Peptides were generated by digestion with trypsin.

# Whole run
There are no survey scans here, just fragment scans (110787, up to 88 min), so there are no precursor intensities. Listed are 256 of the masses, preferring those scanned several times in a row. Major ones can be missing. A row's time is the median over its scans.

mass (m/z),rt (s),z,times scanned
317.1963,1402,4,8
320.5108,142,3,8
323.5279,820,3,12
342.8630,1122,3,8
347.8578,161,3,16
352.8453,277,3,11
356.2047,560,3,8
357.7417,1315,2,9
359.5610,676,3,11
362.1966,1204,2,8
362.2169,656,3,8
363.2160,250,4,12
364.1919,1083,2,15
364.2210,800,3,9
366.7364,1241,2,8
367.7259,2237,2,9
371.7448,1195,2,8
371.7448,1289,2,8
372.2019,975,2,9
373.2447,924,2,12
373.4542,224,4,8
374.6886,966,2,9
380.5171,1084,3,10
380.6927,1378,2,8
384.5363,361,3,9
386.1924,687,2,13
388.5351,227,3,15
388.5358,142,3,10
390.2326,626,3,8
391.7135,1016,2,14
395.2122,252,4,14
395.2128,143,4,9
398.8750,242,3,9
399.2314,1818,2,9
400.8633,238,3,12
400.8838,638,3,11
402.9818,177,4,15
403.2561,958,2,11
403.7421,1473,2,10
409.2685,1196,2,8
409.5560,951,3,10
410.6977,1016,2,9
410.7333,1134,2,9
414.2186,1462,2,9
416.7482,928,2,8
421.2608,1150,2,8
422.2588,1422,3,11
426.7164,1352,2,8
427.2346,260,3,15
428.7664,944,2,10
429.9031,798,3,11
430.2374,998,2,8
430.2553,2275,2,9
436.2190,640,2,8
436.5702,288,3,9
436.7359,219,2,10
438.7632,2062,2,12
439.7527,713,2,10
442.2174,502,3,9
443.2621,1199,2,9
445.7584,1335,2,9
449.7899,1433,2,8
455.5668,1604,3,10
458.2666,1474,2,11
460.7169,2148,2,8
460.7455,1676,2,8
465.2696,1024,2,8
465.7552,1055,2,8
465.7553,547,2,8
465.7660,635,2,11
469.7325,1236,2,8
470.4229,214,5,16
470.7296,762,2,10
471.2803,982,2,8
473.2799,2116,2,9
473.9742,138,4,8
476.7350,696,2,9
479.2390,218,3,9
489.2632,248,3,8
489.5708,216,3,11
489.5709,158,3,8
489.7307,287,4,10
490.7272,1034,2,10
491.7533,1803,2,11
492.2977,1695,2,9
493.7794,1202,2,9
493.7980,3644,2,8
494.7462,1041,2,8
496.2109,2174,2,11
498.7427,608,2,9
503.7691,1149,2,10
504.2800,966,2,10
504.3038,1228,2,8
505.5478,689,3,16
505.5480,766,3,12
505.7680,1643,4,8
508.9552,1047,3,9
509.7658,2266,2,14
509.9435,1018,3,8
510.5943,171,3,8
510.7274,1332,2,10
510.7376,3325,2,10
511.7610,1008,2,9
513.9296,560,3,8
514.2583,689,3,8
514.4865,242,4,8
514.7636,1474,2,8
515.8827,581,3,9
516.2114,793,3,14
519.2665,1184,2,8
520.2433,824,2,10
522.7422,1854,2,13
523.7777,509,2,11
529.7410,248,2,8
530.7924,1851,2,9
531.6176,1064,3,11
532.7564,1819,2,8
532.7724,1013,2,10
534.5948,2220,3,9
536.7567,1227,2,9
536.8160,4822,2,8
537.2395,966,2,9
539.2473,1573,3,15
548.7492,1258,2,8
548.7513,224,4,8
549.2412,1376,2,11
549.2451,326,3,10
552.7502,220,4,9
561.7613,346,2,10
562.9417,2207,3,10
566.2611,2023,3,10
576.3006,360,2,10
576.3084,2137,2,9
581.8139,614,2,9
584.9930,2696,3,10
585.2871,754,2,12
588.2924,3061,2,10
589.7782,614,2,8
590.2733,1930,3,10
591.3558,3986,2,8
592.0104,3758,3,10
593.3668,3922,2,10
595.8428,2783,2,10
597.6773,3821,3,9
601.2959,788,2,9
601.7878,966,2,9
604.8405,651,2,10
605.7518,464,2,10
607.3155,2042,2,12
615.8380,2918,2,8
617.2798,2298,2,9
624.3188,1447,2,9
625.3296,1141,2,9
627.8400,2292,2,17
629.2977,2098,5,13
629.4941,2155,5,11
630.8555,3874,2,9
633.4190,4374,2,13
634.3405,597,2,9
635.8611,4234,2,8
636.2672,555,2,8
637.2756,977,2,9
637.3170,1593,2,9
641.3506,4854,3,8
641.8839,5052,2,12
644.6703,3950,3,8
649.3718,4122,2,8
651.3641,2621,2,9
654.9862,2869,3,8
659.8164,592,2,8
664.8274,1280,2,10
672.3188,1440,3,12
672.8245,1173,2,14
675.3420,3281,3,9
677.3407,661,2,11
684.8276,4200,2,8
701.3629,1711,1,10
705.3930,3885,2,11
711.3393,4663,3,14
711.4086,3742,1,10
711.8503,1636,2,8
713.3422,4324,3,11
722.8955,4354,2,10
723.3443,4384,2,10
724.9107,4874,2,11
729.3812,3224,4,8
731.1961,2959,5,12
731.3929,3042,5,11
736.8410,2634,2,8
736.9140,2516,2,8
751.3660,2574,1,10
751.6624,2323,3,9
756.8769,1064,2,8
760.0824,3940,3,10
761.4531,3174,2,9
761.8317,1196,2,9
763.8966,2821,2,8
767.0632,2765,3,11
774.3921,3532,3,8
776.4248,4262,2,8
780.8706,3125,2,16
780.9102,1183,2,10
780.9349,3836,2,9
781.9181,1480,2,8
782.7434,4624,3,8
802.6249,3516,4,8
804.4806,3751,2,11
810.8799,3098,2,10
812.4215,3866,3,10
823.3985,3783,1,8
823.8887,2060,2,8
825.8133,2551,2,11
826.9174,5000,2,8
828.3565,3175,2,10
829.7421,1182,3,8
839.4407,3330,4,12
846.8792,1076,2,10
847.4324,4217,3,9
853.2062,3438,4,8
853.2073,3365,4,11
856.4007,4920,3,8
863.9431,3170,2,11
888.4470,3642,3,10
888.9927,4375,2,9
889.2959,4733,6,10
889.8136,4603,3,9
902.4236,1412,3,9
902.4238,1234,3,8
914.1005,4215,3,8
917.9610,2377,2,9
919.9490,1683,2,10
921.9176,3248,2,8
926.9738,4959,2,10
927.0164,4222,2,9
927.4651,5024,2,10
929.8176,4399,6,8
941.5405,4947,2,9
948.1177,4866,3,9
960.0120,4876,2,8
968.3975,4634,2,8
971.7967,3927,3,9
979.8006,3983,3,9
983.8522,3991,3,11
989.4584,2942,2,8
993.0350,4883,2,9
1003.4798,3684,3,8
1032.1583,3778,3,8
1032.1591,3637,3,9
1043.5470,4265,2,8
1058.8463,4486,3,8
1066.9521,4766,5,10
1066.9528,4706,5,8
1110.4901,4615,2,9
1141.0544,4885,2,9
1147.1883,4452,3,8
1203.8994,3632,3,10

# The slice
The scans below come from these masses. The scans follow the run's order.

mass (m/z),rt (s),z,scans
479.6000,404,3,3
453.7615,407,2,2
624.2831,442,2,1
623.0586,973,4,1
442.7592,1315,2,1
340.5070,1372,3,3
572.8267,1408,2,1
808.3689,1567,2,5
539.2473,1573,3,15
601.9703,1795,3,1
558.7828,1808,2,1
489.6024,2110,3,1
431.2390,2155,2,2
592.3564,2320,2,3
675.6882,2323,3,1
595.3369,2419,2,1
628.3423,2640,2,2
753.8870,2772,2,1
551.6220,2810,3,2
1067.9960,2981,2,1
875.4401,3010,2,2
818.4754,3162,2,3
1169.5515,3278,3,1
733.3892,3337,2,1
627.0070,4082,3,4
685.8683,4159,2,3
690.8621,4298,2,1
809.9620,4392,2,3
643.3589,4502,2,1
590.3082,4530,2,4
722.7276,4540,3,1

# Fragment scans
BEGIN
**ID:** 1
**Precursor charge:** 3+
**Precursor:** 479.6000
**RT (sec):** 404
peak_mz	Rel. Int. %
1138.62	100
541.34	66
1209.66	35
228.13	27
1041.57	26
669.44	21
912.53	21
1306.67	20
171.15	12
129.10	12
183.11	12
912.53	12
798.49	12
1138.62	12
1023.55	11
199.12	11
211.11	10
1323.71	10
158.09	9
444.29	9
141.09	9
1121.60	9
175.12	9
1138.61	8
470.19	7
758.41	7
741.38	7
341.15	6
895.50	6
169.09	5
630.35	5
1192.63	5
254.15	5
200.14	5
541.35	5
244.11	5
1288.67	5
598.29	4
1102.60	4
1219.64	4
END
Rank 1: LNAPENEKPAVVR (99%)
Explained peaks: 158.09 y1-NH3 | 175.12 y1 | 200.14 a2 | 211.11 b2-NH3 | 228.13 b2 | 341.15 int. PEN | 470.19 int. PENE | 541.35 y5 | 598.29 int. PENEK | 669.44 y6 | 798.49 y7 | 895.50 y8-NH3 | 912.53 y8 | 1023.55 y9-H2O | 1041.57 y9 | 1121.60 y10-NH3 | 1138.62 y10 | 1192.63 y11-NH3 | 1209.66 y11 | 1306.67 y12-NH3 | 1323.71 y12

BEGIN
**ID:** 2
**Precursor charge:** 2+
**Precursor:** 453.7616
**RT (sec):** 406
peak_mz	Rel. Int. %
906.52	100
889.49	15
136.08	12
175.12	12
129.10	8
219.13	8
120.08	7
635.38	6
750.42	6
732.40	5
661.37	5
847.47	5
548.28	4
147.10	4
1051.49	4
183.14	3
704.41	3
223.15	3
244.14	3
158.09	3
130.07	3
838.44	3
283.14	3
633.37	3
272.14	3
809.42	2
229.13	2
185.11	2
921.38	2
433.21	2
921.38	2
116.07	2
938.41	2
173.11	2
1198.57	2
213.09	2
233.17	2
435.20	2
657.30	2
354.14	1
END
Rank 1: RDYIIAR (99%)
Explained peaks: 136.08 Imm-Y | 158.09 y1-NH3 | 175.12 y1 | 229.13 y2-NH3 | 244.14 a2 | 272.14 b2 | 435.20 b3 | 548.28 b4 | 633.37 a5 | 635.38 y5 | 661.37 b5 | 704.41 a6 | 732.40 b6 | 750.42 y6 | 906.52 precursor

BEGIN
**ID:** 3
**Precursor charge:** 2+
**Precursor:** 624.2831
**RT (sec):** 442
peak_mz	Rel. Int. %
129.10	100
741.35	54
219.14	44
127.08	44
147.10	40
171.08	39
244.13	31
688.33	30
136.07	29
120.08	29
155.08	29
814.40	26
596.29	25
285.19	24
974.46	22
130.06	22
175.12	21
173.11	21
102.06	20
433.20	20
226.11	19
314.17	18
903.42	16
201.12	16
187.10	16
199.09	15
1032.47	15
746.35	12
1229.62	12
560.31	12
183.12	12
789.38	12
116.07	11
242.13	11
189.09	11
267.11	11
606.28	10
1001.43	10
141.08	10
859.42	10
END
Rank 1: TNENTPEEWK (80%)
Explained peaks: 102.06 Imm-E | 688.33 y5 | 789.38 y6 | 903.42 y7 | 1032.47 y8

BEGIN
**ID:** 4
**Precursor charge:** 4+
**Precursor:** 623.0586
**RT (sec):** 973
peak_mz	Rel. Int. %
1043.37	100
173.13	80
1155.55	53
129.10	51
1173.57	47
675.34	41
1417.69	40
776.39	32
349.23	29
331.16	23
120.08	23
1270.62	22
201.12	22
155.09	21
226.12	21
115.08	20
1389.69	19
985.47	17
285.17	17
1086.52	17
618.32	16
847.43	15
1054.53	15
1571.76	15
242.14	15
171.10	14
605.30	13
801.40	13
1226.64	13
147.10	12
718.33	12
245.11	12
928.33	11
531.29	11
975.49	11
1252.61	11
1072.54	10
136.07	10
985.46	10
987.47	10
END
Rank 1: VETHNHPTAVSPFPGAATGSGGEIR (99%)
Explained peaks: 120.08 Imm-F | 201.12 a2 | 226.12 int. PGA | 531.29 y5 | 618.32 y6 | 675.34 y7 | 718.33 b6 | 776.39 y8 | 847.43 y9 | 975.49 y11 | 987.47 b9 | 1054.53 y12-H2O | 1072.54 y12 | 1155.55 b11-H2O | 1173.57 b11 | 1252.61 b12-H2O | 1270.62 b12 | 1389.69 a13 | 1417.69 b13 | 1571.76 b15

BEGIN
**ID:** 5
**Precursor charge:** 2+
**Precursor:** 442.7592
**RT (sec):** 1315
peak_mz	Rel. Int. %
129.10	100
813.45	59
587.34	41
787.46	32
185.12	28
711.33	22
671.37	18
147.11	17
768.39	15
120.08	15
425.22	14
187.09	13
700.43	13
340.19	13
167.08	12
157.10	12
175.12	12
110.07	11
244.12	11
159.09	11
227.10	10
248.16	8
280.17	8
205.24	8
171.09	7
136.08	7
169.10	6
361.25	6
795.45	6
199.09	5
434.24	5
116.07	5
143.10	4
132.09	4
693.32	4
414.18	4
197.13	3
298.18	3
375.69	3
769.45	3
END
Rank 1: PSLPELTK (99%)
Explained peaks: 129.10 y1-H2O | 147.11 y1 | 167.08 b2-H2O | 248.16 y2 | 280.17 b3-H2O | 298.18 b3 | 340.19 int. LPE | 361.25 y3 | 587.34 y5 | 700.43 y6 | 769.45 y7-H2O | 787.46 y7

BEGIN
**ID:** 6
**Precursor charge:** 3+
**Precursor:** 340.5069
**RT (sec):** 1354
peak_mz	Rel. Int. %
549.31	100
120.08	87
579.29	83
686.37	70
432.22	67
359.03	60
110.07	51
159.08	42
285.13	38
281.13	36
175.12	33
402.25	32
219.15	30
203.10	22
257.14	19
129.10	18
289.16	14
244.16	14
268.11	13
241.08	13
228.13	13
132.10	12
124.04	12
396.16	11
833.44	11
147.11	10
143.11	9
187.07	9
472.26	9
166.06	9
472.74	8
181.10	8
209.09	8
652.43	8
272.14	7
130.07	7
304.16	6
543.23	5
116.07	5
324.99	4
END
Rank 1: GEFHFLNR (99%)
Explained peaks: 110.07 Imm-H | 120.08 Imm-F | 159.08 a2 | 175.12 y1 | 187.07 b2 | 228.13 int. LN | 257.14 int. FH-CO | 272.14 y2-NH3 | 285.13 int. FH | 289.16 y2 | 402.25 y3 | 472.74 y7-H2O++ | 549.31 y4 | 686.37 y5 | 833.44 y6

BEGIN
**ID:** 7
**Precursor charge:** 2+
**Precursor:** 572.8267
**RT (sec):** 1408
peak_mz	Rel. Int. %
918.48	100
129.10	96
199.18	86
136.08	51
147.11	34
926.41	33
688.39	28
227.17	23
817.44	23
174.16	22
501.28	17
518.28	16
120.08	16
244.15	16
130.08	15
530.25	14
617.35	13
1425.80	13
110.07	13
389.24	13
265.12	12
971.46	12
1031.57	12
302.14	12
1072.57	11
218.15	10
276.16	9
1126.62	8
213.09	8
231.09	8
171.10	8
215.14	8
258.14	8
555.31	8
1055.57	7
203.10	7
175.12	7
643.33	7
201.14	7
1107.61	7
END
Rank 1: IITEAVEIEK (99%)
Explained peaks: 129.10 y1-H2O | 215.14 int. IT | 227.17 b2 | 276.16 y2 | 302.14 int. TEA | 389.24 y3 | 518.28 y4 | 617.35 y5 | 688.39 y6 | 918.48 y8 | 1031.57 y9

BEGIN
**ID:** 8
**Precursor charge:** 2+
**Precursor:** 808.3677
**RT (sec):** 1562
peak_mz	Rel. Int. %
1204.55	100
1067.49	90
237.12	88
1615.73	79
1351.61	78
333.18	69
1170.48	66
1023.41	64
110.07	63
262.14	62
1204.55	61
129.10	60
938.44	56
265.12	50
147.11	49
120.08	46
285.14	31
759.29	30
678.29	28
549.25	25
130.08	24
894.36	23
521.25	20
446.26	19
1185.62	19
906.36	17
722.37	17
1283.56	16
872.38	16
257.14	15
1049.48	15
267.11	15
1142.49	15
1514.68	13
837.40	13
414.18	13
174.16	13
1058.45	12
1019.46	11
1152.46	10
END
Rank 1: TYFHETDEFIADK (99%)
Explained peaks: 110.07 Imm-H | 120.08 Imm-F | 129.10 y1-H2O | 130.08 y1-NH3 | 147.11 y1 | 237.12 a2 | 257.14 int. FH-CO | 262.14 y2 | 265.12 b2 | 267.11 int. HE | 285.14 int. FH | 333.18 y3 | 414.18 int. FHE | 446.26 y4 | 521.25 a4 | 549.25 b4 | 678.29 b5 | 722.37 y6 | 837.40 y7 | 894.36 b7 | 938.44 y8 | 1023.41 b8 | 1049.48 y9-H2O | 1067.49 y9 | 1142.49 a9 | 1152.46 b9-H2O | 1170.48 b9 | 1204.55 y10 | 1283.56 b10 | 1351.61 y11 | 1514.68 y12 | 1615.73 precursor

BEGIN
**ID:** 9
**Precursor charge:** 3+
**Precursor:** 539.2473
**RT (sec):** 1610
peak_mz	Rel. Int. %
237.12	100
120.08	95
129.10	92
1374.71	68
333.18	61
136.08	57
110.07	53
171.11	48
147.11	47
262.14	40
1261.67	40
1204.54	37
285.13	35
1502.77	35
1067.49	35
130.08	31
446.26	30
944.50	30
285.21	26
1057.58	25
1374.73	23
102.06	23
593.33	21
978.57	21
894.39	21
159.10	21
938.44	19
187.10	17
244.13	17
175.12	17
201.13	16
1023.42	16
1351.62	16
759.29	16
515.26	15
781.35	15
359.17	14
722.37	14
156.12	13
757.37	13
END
Same neutral mass as scan 8, in a different charge state. Shared peaks include scan 8's y2, y3, y4, y6, y8, y9, y10 and y11.
Rank 1: TYFHETDEFIADK (99%)
Explained peaks: 102.06 Imm-E | 110.07 Imm-H | 120.08 Imm-F | 136.08 Imm-Y | 147.11 y1 | 237.12 a2 | 244.13 y2-H2O | 262.14 y2 | 285.13 int. FH | 333.18 y3 | 446.26 y4 | 593.33 y5 | 722.37 y6 | 938.44 y8 | 1023.42 b8 | 1067.49 y9 | 1204.54 y10 | 1351.62 y11

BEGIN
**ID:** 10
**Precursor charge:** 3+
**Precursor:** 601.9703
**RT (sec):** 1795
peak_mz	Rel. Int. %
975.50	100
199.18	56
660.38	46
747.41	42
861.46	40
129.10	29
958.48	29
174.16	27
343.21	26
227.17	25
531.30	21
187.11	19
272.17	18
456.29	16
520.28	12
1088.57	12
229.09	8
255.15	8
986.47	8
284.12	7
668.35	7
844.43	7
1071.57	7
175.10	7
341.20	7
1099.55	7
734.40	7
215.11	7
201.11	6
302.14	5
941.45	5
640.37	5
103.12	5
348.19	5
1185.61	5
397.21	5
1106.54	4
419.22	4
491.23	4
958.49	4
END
Rank 1: DVSIVSPEGGETITASGGK (90%)
Explained peaks: 129.10 y1-H2O | 187.11 a2 | 201.11 y5-H2O++ | 284.12 b3-H2O | 302.14 b3 | 348.19 y4 | 397.21 b4-H2O | 419.22 y5 | 520.28 y6 | 734.40 y8 | 941.45 b10 | 1106.54 y12

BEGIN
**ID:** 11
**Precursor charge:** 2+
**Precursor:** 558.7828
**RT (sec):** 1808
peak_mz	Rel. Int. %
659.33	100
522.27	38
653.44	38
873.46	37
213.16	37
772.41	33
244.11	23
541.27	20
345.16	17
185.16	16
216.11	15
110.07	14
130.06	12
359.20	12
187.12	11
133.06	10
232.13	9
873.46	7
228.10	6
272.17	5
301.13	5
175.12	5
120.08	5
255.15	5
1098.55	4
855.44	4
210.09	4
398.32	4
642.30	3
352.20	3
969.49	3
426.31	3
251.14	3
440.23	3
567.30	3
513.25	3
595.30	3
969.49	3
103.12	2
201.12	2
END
Rank 1: GWTIHYSPR (99%)
Explained peaks: 110.07 Imm-H | 175.12 y1 | 216.11 a2 | 244.11 b2 | 255.15 y2-NH3 | 301.13 int. HY | 352.20 int. TIH | 359.20 y3 | 440.23 b4-H2O | 522.27 y4 | 567.30 a5 | 595.30 b5 | 642.30 y5-NH3 | 659.33 y5 | 772.41 y6 | 855.44 y7-H2O | 873.46 y7

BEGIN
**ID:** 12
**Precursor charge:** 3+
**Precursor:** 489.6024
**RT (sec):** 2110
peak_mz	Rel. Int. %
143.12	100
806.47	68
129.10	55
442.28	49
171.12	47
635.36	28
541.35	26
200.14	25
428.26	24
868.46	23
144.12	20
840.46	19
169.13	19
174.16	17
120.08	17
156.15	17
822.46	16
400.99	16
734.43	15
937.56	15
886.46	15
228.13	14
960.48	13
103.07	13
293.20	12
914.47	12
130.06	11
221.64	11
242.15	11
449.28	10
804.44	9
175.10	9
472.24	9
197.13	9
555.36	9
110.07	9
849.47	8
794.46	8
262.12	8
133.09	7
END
Rank 1: DNNGKPWVLPAVR at M+1 (65%)
Explained peaks: 221.64 y4++ | 442.28 y4 | 555.36 y5 | 937.56 y8

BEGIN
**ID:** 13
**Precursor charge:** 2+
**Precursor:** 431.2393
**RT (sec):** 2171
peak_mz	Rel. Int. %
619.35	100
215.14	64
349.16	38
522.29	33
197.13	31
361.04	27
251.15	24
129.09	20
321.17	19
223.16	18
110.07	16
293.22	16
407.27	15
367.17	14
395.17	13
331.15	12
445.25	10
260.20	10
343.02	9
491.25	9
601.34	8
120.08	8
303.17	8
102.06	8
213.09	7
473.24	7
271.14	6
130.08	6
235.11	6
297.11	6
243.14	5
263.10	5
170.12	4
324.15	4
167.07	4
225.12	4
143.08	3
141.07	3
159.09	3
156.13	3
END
Rank 1: EIPDFLK (45%) / ELPDFIK (45%)
Mass alone cannot separate the I and L versions.
Explained peaks, assuming the first: 120.08 Imm-F | 213.09 int. PD | 215.14 a2 | 225.12 b2-H2O | 235.11 int. DF-CO | 243.14 b2 | 260.20 y2 | 263.10 int. DF | 407.27 y3 | 473.24 int. IPDF | 522.29 y4 | 601.34 y5-H2O | 619.35 y5

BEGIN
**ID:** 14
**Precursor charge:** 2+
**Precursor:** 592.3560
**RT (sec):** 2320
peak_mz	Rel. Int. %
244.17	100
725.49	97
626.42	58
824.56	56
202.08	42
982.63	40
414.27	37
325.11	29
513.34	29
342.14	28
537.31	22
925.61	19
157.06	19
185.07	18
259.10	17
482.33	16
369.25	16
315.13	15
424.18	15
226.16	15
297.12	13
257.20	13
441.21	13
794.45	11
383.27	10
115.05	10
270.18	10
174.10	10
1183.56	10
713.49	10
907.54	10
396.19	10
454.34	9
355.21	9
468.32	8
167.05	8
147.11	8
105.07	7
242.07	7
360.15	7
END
Rank 1: SNGTVVLVGLPK (99%)
Explained peaks: 147.11 y1 | 202.08 b2 | 226.16 y2-H2O | 244.17 y2 | 259.10 b3 | 270.18 int. LVG | 342.14 b4-H2O | 360.15 b4 | 369.25 int. VLVG | 383.27 int. LVGL | 414.27 y4 | 441.21 b5-H2O | 513.34 y5 | 626.42 y6 | 725.49 y7 | 824.56 y8 | 925.61 y9 | 982.63 y10

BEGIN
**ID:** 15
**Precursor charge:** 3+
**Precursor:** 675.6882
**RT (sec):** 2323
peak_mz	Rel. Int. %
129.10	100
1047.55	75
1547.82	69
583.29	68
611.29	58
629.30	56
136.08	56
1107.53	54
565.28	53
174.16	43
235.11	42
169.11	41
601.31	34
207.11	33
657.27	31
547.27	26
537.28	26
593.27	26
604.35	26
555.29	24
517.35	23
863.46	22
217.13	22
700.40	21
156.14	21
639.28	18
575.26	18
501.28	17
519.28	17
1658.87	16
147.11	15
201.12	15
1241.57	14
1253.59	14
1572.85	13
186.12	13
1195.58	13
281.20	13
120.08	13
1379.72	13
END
Rank 1: YALEPAFGKPDLAAAQAYK at M+1 (85%)
Explained peaks: 120.08 Imm-F | 129.10 y1-H2O | 136.08 Imm-Y | 147.11 y1 | 207.11 a2 | 235.11 b2 | 501.28 int. PAFGK | 1047.55 y10 | 1379.72 y13 | 1547.82 y15 | 1658.87 y16-H2O

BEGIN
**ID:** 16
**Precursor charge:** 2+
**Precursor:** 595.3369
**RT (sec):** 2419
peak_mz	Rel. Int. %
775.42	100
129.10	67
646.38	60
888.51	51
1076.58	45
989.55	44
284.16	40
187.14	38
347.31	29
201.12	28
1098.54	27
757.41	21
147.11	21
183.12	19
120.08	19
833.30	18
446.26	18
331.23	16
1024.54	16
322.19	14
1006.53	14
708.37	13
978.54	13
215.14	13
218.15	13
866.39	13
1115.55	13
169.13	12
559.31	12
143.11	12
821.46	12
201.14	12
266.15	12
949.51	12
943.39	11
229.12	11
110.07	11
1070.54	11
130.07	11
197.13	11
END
Rank 1: LSTLESLDLAK (99%)
Explained peaks: 129.10 y1-H2O | 147.11 y1 | 187.14 int. TL-CO | 197.13 int. TL-H2O | 201.12 b2 | 215.14 int. TL | 218.15 y2 | 284.16 b3-H2O | 331.23 y3 | 446.26 y4 | 646.38 y6 | 757.41 y7-H2O | 775.42 y7 | 888.51 y8 | 989.55 y9 | 1076.58 y10

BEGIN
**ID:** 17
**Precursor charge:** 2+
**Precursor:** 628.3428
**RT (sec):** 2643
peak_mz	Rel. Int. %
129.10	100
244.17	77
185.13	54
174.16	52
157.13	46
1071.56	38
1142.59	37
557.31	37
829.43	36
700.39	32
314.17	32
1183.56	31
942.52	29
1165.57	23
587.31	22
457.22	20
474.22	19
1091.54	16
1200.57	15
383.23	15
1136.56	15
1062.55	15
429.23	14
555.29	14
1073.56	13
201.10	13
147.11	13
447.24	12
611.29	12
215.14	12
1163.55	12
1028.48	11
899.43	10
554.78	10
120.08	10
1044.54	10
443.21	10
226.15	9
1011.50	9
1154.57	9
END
Rank 1: IAELELLDDPK (99%)
Explained peaks: 129.10 y1-H2O | 147.11 y1 | 157.13 a2 | 185.13 b2 | 244.17 y2 | 314.17 b3 | 443.21 int. AELE | 474.22 y4 | 587.31 y5 | 700.39 y6 | 829.43 y7 | 942.52 y8 | 1071.56 y9 | 1142.59 y10

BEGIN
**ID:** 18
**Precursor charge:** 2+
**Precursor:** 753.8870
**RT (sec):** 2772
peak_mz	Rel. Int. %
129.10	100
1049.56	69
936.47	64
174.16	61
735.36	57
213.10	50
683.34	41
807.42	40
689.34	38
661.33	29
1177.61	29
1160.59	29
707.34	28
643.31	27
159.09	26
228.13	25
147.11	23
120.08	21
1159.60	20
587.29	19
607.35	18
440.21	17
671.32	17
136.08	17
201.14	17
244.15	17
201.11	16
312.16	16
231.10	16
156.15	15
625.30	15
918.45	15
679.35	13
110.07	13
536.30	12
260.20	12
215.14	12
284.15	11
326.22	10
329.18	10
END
Rank 1: ETVQLEAEAFELK (99%)
Explained peaks: 120.08 Imm-F | 231.10 b2 | 260.20 y2 | 312.16 b3-H2O | 329.18 int. TVQ | 440.21 b4-H2O | 536.30 y4 | 607.35 y5 | 807.42 y7 | 918.45 y8-H2O | 936.47 y8 | 1049.56 y9 | 1159.60 y10-H2O | 1160.59 y10-NH3 | 1177.61 y10

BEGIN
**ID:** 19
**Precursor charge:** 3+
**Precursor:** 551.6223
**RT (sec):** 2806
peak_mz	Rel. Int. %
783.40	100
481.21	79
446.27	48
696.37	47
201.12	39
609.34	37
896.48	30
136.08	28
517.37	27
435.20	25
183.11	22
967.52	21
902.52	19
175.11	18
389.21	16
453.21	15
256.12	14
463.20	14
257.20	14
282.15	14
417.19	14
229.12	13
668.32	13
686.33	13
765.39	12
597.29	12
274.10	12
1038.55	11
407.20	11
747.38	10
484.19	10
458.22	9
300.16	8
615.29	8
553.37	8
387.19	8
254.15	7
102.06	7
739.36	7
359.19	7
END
Rank 1: EVASDIAALSSYGTIR (99%)
Explained peaks: 102.06 a1 | 136.08 Imm-Y | 201.12 a2 | 274.10 int. ASD | 282.15 b3-H2O | 300.16 b3 | 359.19 a4 | 387.19 b4 | 446.27 y4 | 597.29 b6-H2O | 609.34 y5 | 615.29 b6 | 668.32 b7-H2O | 686.33 b7 | 696.37 y6 | 739.36 b8-H2O | 765.39 y7-H2O | 783.40 y7 | 896.48 y8 | 967.52 y9 | 1038.55 y10

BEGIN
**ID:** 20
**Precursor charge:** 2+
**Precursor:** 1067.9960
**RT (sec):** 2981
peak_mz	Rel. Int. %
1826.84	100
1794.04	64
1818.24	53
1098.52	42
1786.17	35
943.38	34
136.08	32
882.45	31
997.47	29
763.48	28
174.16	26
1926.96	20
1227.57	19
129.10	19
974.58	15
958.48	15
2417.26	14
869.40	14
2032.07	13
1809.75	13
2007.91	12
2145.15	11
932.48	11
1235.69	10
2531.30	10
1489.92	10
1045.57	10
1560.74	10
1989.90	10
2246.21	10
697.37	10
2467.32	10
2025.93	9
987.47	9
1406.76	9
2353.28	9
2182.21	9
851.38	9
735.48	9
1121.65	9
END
Rank 1: WGLEIEEDQEVHALGGQQP (60%)
Explained peaks: none made

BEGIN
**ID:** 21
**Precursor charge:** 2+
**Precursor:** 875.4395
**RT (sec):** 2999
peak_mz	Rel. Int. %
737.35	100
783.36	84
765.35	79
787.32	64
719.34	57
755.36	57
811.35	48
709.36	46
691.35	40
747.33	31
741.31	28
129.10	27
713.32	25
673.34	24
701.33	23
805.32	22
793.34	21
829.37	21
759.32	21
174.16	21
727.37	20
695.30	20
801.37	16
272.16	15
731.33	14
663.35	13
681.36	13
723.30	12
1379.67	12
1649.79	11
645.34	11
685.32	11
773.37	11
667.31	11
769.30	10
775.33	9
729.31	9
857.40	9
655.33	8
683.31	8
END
Rank 1: TAVVSSNTDFAFSLYK (55%)
Explained peaks: 272.16 b3 | 857.40 b9-H2O | 1379.67 y12

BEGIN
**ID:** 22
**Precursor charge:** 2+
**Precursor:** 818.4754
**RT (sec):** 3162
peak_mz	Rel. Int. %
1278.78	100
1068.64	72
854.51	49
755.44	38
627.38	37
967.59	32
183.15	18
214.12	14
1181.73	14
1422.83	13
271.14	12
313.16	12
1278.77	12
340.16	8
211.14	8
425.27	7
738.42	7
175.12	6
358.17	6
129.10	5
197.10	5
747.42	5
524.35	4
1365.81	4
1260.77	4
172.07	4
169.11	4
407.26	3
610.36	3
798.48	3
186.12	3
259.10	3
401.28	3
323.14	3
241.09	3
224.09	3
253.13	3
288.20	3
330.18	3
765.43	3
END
Rank 1: VNGSPITLVQPEILR (99%)
Explained peaks: 172.07 int. NG | 175.12 y1 | 183.15 int. PI-CO | 186.12 a2 | 211.14 int. PI | 214.12 b2 | 241.09 int. NGS-H2O | 253.13 b3-H2O | 259.10 int. NGS | 271.14 b3 | 288.20 y2 | 330.18 a4 | 340.16 b4-H2O | 358.17 b4 | 401.28 y3 | 524.35 int. PITLV | 610.36 y5-NH3 | 627.38 y5 | 755.44 y6 | 854.51 y7 | 967.59 y8 | 1068.64 y9 | 1181.73 y10 | 1260.77 y11-H2O | 1278.78 y11 | 1365.81 y12 | 1422.83 y13

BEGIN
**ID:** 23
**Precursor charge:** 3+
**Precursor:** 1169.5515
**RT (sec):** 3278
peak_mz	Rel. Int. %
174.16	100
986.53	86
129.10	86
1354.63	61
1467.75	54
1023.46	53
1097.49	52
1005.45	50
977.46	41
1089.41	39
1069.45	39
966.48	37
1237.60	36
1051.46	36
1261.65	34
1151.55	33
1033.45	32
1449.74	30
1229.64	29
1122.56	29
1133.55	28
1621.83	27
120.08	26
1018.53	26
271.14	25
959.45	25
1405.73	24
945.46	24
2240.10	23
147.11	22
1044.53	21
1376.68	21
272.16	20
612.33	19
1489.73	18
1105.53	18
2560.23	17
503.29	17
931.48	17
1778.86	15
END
Rank 1: FPGNESLTVVEGGDFSYTDLDGSVSSHQGLYVK at M+2 (60%)
Explained peaks: 120.08 Imm-F | 129.10 y1-H2O | 147.11 y1 | 945.46 b9 | 1018.53 y9 | 1044.53 b10 | 1261.65 y12 | 1376.68 y13

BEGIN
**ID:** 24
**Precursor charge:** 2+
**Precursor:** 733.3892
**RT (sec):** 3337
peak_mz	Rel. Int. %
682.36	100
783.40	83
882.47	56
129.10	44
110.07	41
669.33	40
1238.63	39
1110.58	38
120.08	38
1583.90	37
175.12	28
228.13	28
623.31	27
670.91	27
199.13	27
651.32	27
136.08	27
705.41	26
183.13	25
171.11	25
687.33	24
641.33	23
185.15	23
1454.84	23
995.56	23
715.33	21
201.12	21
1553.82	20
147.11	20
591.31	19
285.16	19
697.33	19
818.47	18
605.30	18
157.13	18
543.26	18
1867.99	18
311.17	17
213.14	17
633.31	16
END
Rank 1: LNGADLVTPFGSFK (99%)
Explained peaks: 120.08 Imm-F | 129.10 y1-H2O | 147.11 y1 | 285.16 b3 | 591.31 y11++ | 682.36 y6 | 783.40 y7 | 882.47 y8 | 995.56 y9 | 1110.58 y10 | 1238.63 y12

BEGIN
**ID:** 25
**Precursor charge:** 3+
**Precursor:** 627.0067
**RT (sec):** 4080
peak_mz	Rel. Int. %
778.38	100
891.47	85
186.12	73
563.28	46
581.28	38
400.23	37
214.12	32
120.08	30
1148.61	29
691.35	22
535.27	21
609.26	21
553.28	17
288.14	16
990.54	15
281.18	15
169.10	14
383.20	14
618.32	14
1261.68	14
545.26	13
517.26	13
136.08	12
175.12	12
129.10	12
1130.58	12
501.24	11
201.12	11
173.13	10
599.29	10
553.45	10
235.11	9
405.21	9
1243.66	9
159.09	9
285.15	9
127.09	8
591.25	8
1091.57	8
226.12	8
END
Rank 1: NVASFVLGTVISQYPQR (99%)
Explained peaks: 120.08 Imm-F | 136.08 Imm-Y | 175.12 y1 | 186.12 a2 | 214.12 b2 | 226.12 int. PQ | 285.15 b3 | 383.20 y3-NH3 | 400.23 y3 | 405.21 int. VASF | 501.24 b5-H2O | 618.32 b6 | 691.35 y5 | 778.38 y6 | 891.47 y7 | 990.54 y8 | 1091.57 y9 | 1130.58 y10-H2O | 1148.61 y10 | 1261.68 y11

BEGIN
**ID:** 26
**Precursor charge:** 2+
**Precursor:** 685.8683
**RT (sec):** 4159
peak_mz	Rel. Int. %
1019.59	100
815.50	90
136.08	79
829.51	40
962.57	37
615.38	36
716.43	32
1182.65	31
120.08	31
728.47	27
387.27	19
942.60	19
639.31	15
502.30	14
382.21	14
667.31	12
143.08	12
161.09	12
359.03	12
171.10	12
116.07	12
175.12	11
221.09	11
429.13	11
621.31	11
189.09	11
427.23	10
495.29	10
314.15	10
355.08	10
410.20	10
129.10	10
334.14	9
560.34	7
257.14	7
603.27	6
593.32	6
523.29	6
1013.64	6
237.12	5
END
Rank 1: STYGFSILDIVR (99%)
Explained peaks: 120.08 Imm-F | 136.08 Imm-Y | 161.09 a2 | 175.12 y1 | 189.09 b2 | 221.09 int. YG | 334.14 b3-H2O | 502.30 y4 | 615.38 y5 | 728.47 y6 | 815.50 y7 | 962.57 y8 | 1019.59 y9 | 1182.65 y10
Looks chimeric with: LGANAILGVSLAAAK, 2+, precursor 684.91. Ions: 427.23 b5 | 560.34 y6 | 716.43 y8 | 829.51 y9 | 942.60 y10 | 1013.64 y11

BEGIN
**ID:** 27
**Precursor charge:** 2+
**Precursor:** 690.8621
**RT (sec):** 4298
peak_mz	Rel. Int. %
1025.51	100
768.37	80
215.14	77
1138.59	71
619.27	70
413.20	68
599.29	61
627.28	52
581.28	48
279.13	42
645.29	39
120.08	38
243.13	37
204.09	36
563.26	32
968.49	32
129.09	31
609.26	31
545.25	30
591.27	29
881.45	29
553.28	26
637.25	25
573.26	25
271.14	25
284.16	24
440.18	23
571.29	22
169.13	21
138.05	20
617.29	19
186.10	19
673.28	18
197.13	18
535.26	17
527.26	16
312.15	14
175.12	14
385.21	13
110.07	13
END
Rank 1: EILGSIFSMVER (99%)
Explained peaks: 120.08 Imm-F | 175.12 y1 | 215.14 a2 | 243.13 b2 | 768.37 y6 | 881.45 y7 | 968.49 y8 | 1025.51 y9 | 1138.59 y10

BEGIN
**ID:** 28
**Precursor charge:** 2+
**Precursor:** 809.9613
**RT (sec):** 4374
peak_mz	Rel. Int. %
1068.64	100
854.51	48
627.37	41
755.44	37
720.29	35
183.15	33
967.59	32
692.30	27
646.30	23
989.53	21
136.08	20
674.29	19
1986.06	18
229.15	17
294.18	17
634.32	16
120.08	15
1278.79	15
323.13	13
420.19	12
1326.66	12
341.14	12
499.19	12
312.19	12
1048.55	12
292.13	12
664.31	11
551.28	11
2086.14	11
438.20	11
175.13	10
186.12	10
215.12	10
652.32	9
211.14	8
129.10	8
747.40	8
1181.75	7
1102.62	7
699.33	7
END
Against scan 22, this peptide measures about 17.03 Da lighter. Shared peaks include scan 22's y5, y6, y7, y8, y9 and y11. Shifted by that mass: scan 22's b4 to 341.14.
Rank 1: VN[-17.0265]GSPITLVQPEILR (70%)
Explained peaks: 294.18 int. PIT-H2O | 312.19 int. PIT | 323.13 b4-H2O | 341.14 b4 | 420.19 b5-H2O | 438.20 b5 | 551.28 b6 | 627.37 y5 | 634.32 b7-H2O | 652.32 b7 | 747.40 b8-H2O | 755.44 y6 | 854.51 y7 | 967.59 y8 | 1068.64 y9 | 1278.79 y11

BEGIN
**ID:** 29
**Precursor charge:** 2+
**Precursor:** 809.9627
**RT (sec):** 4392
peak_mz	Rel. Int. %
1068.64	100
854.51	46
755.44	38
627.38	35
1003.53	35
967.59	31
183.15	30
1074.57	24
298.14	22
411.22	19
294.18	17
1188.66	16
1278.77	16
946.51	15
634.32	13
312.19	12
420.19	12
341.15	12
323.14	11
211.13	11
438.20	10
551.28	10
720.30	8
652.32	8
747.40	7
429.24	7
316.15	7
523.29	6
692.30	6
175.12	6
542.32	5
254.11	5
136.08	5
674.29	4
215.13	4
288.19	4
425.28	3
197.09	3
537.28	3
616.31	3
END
Against scan 22, this peptide measures about 17.03 Da lighter. Recurring here: that scan's y1, y5, y6, y7, y8, y9 and y11. Shifted by that mass: that scan's b2 to 197.09, b3 to 254.11, b4 to 341.15.
Rank 1: VN[-17.0265]GSPITLVQPEILR (70%)
Explained peaks: 175.12 y1 | 197.09 b2 | 254.11 b3 | 323.14 b4-H2O | 341.15 b4 | 420.19 b5-H2O | 425.28 int. PITL | 438.20 b5 | 523.29 a6 | 551.28 b6 | 627.38 y5 | 634.32 b7-H2O | 747.40 b8-H2O | 755.44 y6 | 854.51 y7 | 967.59 y8 | 1068.64 y9 | 1278.77 y11

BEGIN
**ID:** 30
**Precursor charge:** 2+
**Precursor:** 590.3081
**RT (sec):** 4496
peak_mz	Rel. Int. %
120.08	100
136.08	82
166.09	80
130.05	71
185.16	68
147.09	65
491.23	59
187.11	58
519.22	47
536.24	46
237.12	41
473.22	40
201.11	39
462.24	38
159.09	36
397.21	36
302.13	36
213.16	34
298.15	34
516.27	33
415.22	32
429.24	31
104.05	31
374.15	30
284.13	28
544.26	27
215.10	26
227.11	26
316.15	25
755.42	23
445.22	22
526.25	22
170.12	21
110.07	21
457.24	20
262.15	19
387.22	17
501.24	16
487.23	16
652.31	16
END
Rank 1: VDSIIIGGGMAF (50%) / VDSLIIGGGMAF (50%)
Mass alone cannot separate the I and L versions.
Explained peaks, assuming the first: 104.05 Imm-M | 120.08 Imm-F | 166.09 y1 | 187.11 a2 | 215.10 b2 | 237.12 y2 | 284.13 b3-H2O | 302.13 b3 | 316.15 int. DSI | 387.22 a4 | 397.21 b4-H2O | 415.22 b4 | 429.24 int. DSII | 652.31 y7

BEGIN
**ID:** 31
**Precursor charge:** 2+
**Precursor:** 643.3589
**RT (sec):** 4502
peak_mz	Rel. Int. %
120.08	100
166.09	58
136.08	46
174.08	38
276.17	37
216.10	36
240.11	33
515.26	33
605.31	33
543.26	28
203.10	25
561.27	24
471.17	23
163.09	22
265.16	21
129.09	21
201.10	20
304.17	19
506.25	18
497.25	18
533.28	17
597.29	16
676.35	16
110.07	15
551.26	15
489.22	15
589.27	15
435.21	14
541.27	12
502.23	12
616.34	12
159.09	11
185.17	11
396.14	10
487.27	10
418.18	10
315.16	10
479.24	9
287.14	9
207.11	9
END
Rank 1: unknown

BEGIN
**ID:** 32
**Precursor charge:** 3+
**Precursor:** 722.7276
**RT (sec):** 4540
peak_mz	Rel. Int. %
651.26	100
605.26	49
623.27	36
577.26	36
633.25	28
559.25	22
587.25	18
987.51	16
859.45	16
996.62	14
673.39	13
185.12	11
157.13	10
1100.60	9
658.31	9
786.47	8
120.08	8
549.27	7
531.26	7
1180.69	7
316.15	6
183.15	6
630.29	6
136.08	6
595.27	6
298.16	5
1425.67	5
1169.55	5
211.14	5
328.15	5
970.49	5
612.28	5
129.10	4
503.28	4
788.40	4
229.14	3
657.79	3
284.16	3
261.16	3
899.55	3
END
Rank 1: AILEMTPETPSPLIGILENK (90%)
Explained peaks: 129.10 y1-H2O | 261.16 y2 | 503.28 y4 | 673.39 y6 | 786.47 y7 | 899.55 y8 | 996.62 y9 | 1180.69 y11

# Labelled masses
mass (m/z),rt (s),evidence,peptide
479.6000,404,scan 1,LNAPENEKPAVVR
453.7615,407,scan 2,RDYIIAR
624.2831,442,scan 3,TNENTPEEWK (uncertain)
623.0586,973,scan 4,VETHNHPTAVSPFPGAATGSGGEIR
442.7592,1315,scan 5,PSLPELTK
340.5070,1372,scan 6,GEFHFLNR
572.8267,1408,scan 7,IITEAVEIEK
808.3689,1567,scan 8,TYFHETDEFIADK
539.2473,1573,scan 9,TYFHETDEFIADK
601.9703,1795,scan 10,DVSIVSPEGGETITASGGK
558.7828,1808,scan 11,GWTIHYSPR
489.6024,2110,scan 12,DNNGKPWVLPAVR at M+1 (uncertain)
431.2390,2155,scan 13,EIPDFLK (I or L uncertain)
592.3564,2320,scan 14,SNGTVVLVGLPK
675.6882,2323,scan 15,YALEPAFGKPDLAAAQAYK at M+1
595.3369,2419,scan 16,LSTLESLDLAK
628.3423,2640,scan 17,IAELELLDDPK
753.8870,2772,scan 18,ETVQLEAEAFELK
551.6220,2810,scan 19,EVASDIAALSSYGTIR
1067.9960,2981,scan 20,WGLEIEEDQEVHALGGQQP (uncertain)
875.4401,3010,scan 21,TAVVSSNTDFAFSLYK (uncertain)
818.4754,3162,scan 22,VNGSPITLVQPEILR
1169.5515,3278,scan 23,FPGNESLTVVEGGDFSYTDLDGSVSSHQGLYVK at M+2 (uncertain)
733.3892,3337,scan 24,LNGADLVTPFGSFK
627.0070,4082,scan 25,NVASFVLGTVISQYPQR
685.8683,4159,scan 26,STYGFSILDIVR
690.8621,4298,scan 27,EILGSIFSMVER
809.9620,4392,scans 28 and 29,VN[-17.0265]GSPITLVQPEILR (uncertain)
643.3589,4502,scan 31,not assigned
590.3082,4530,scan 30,VDSIIIGGGMAF (I or L uncertain)
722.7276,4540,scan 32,AILEMTPETPSPLIGILENK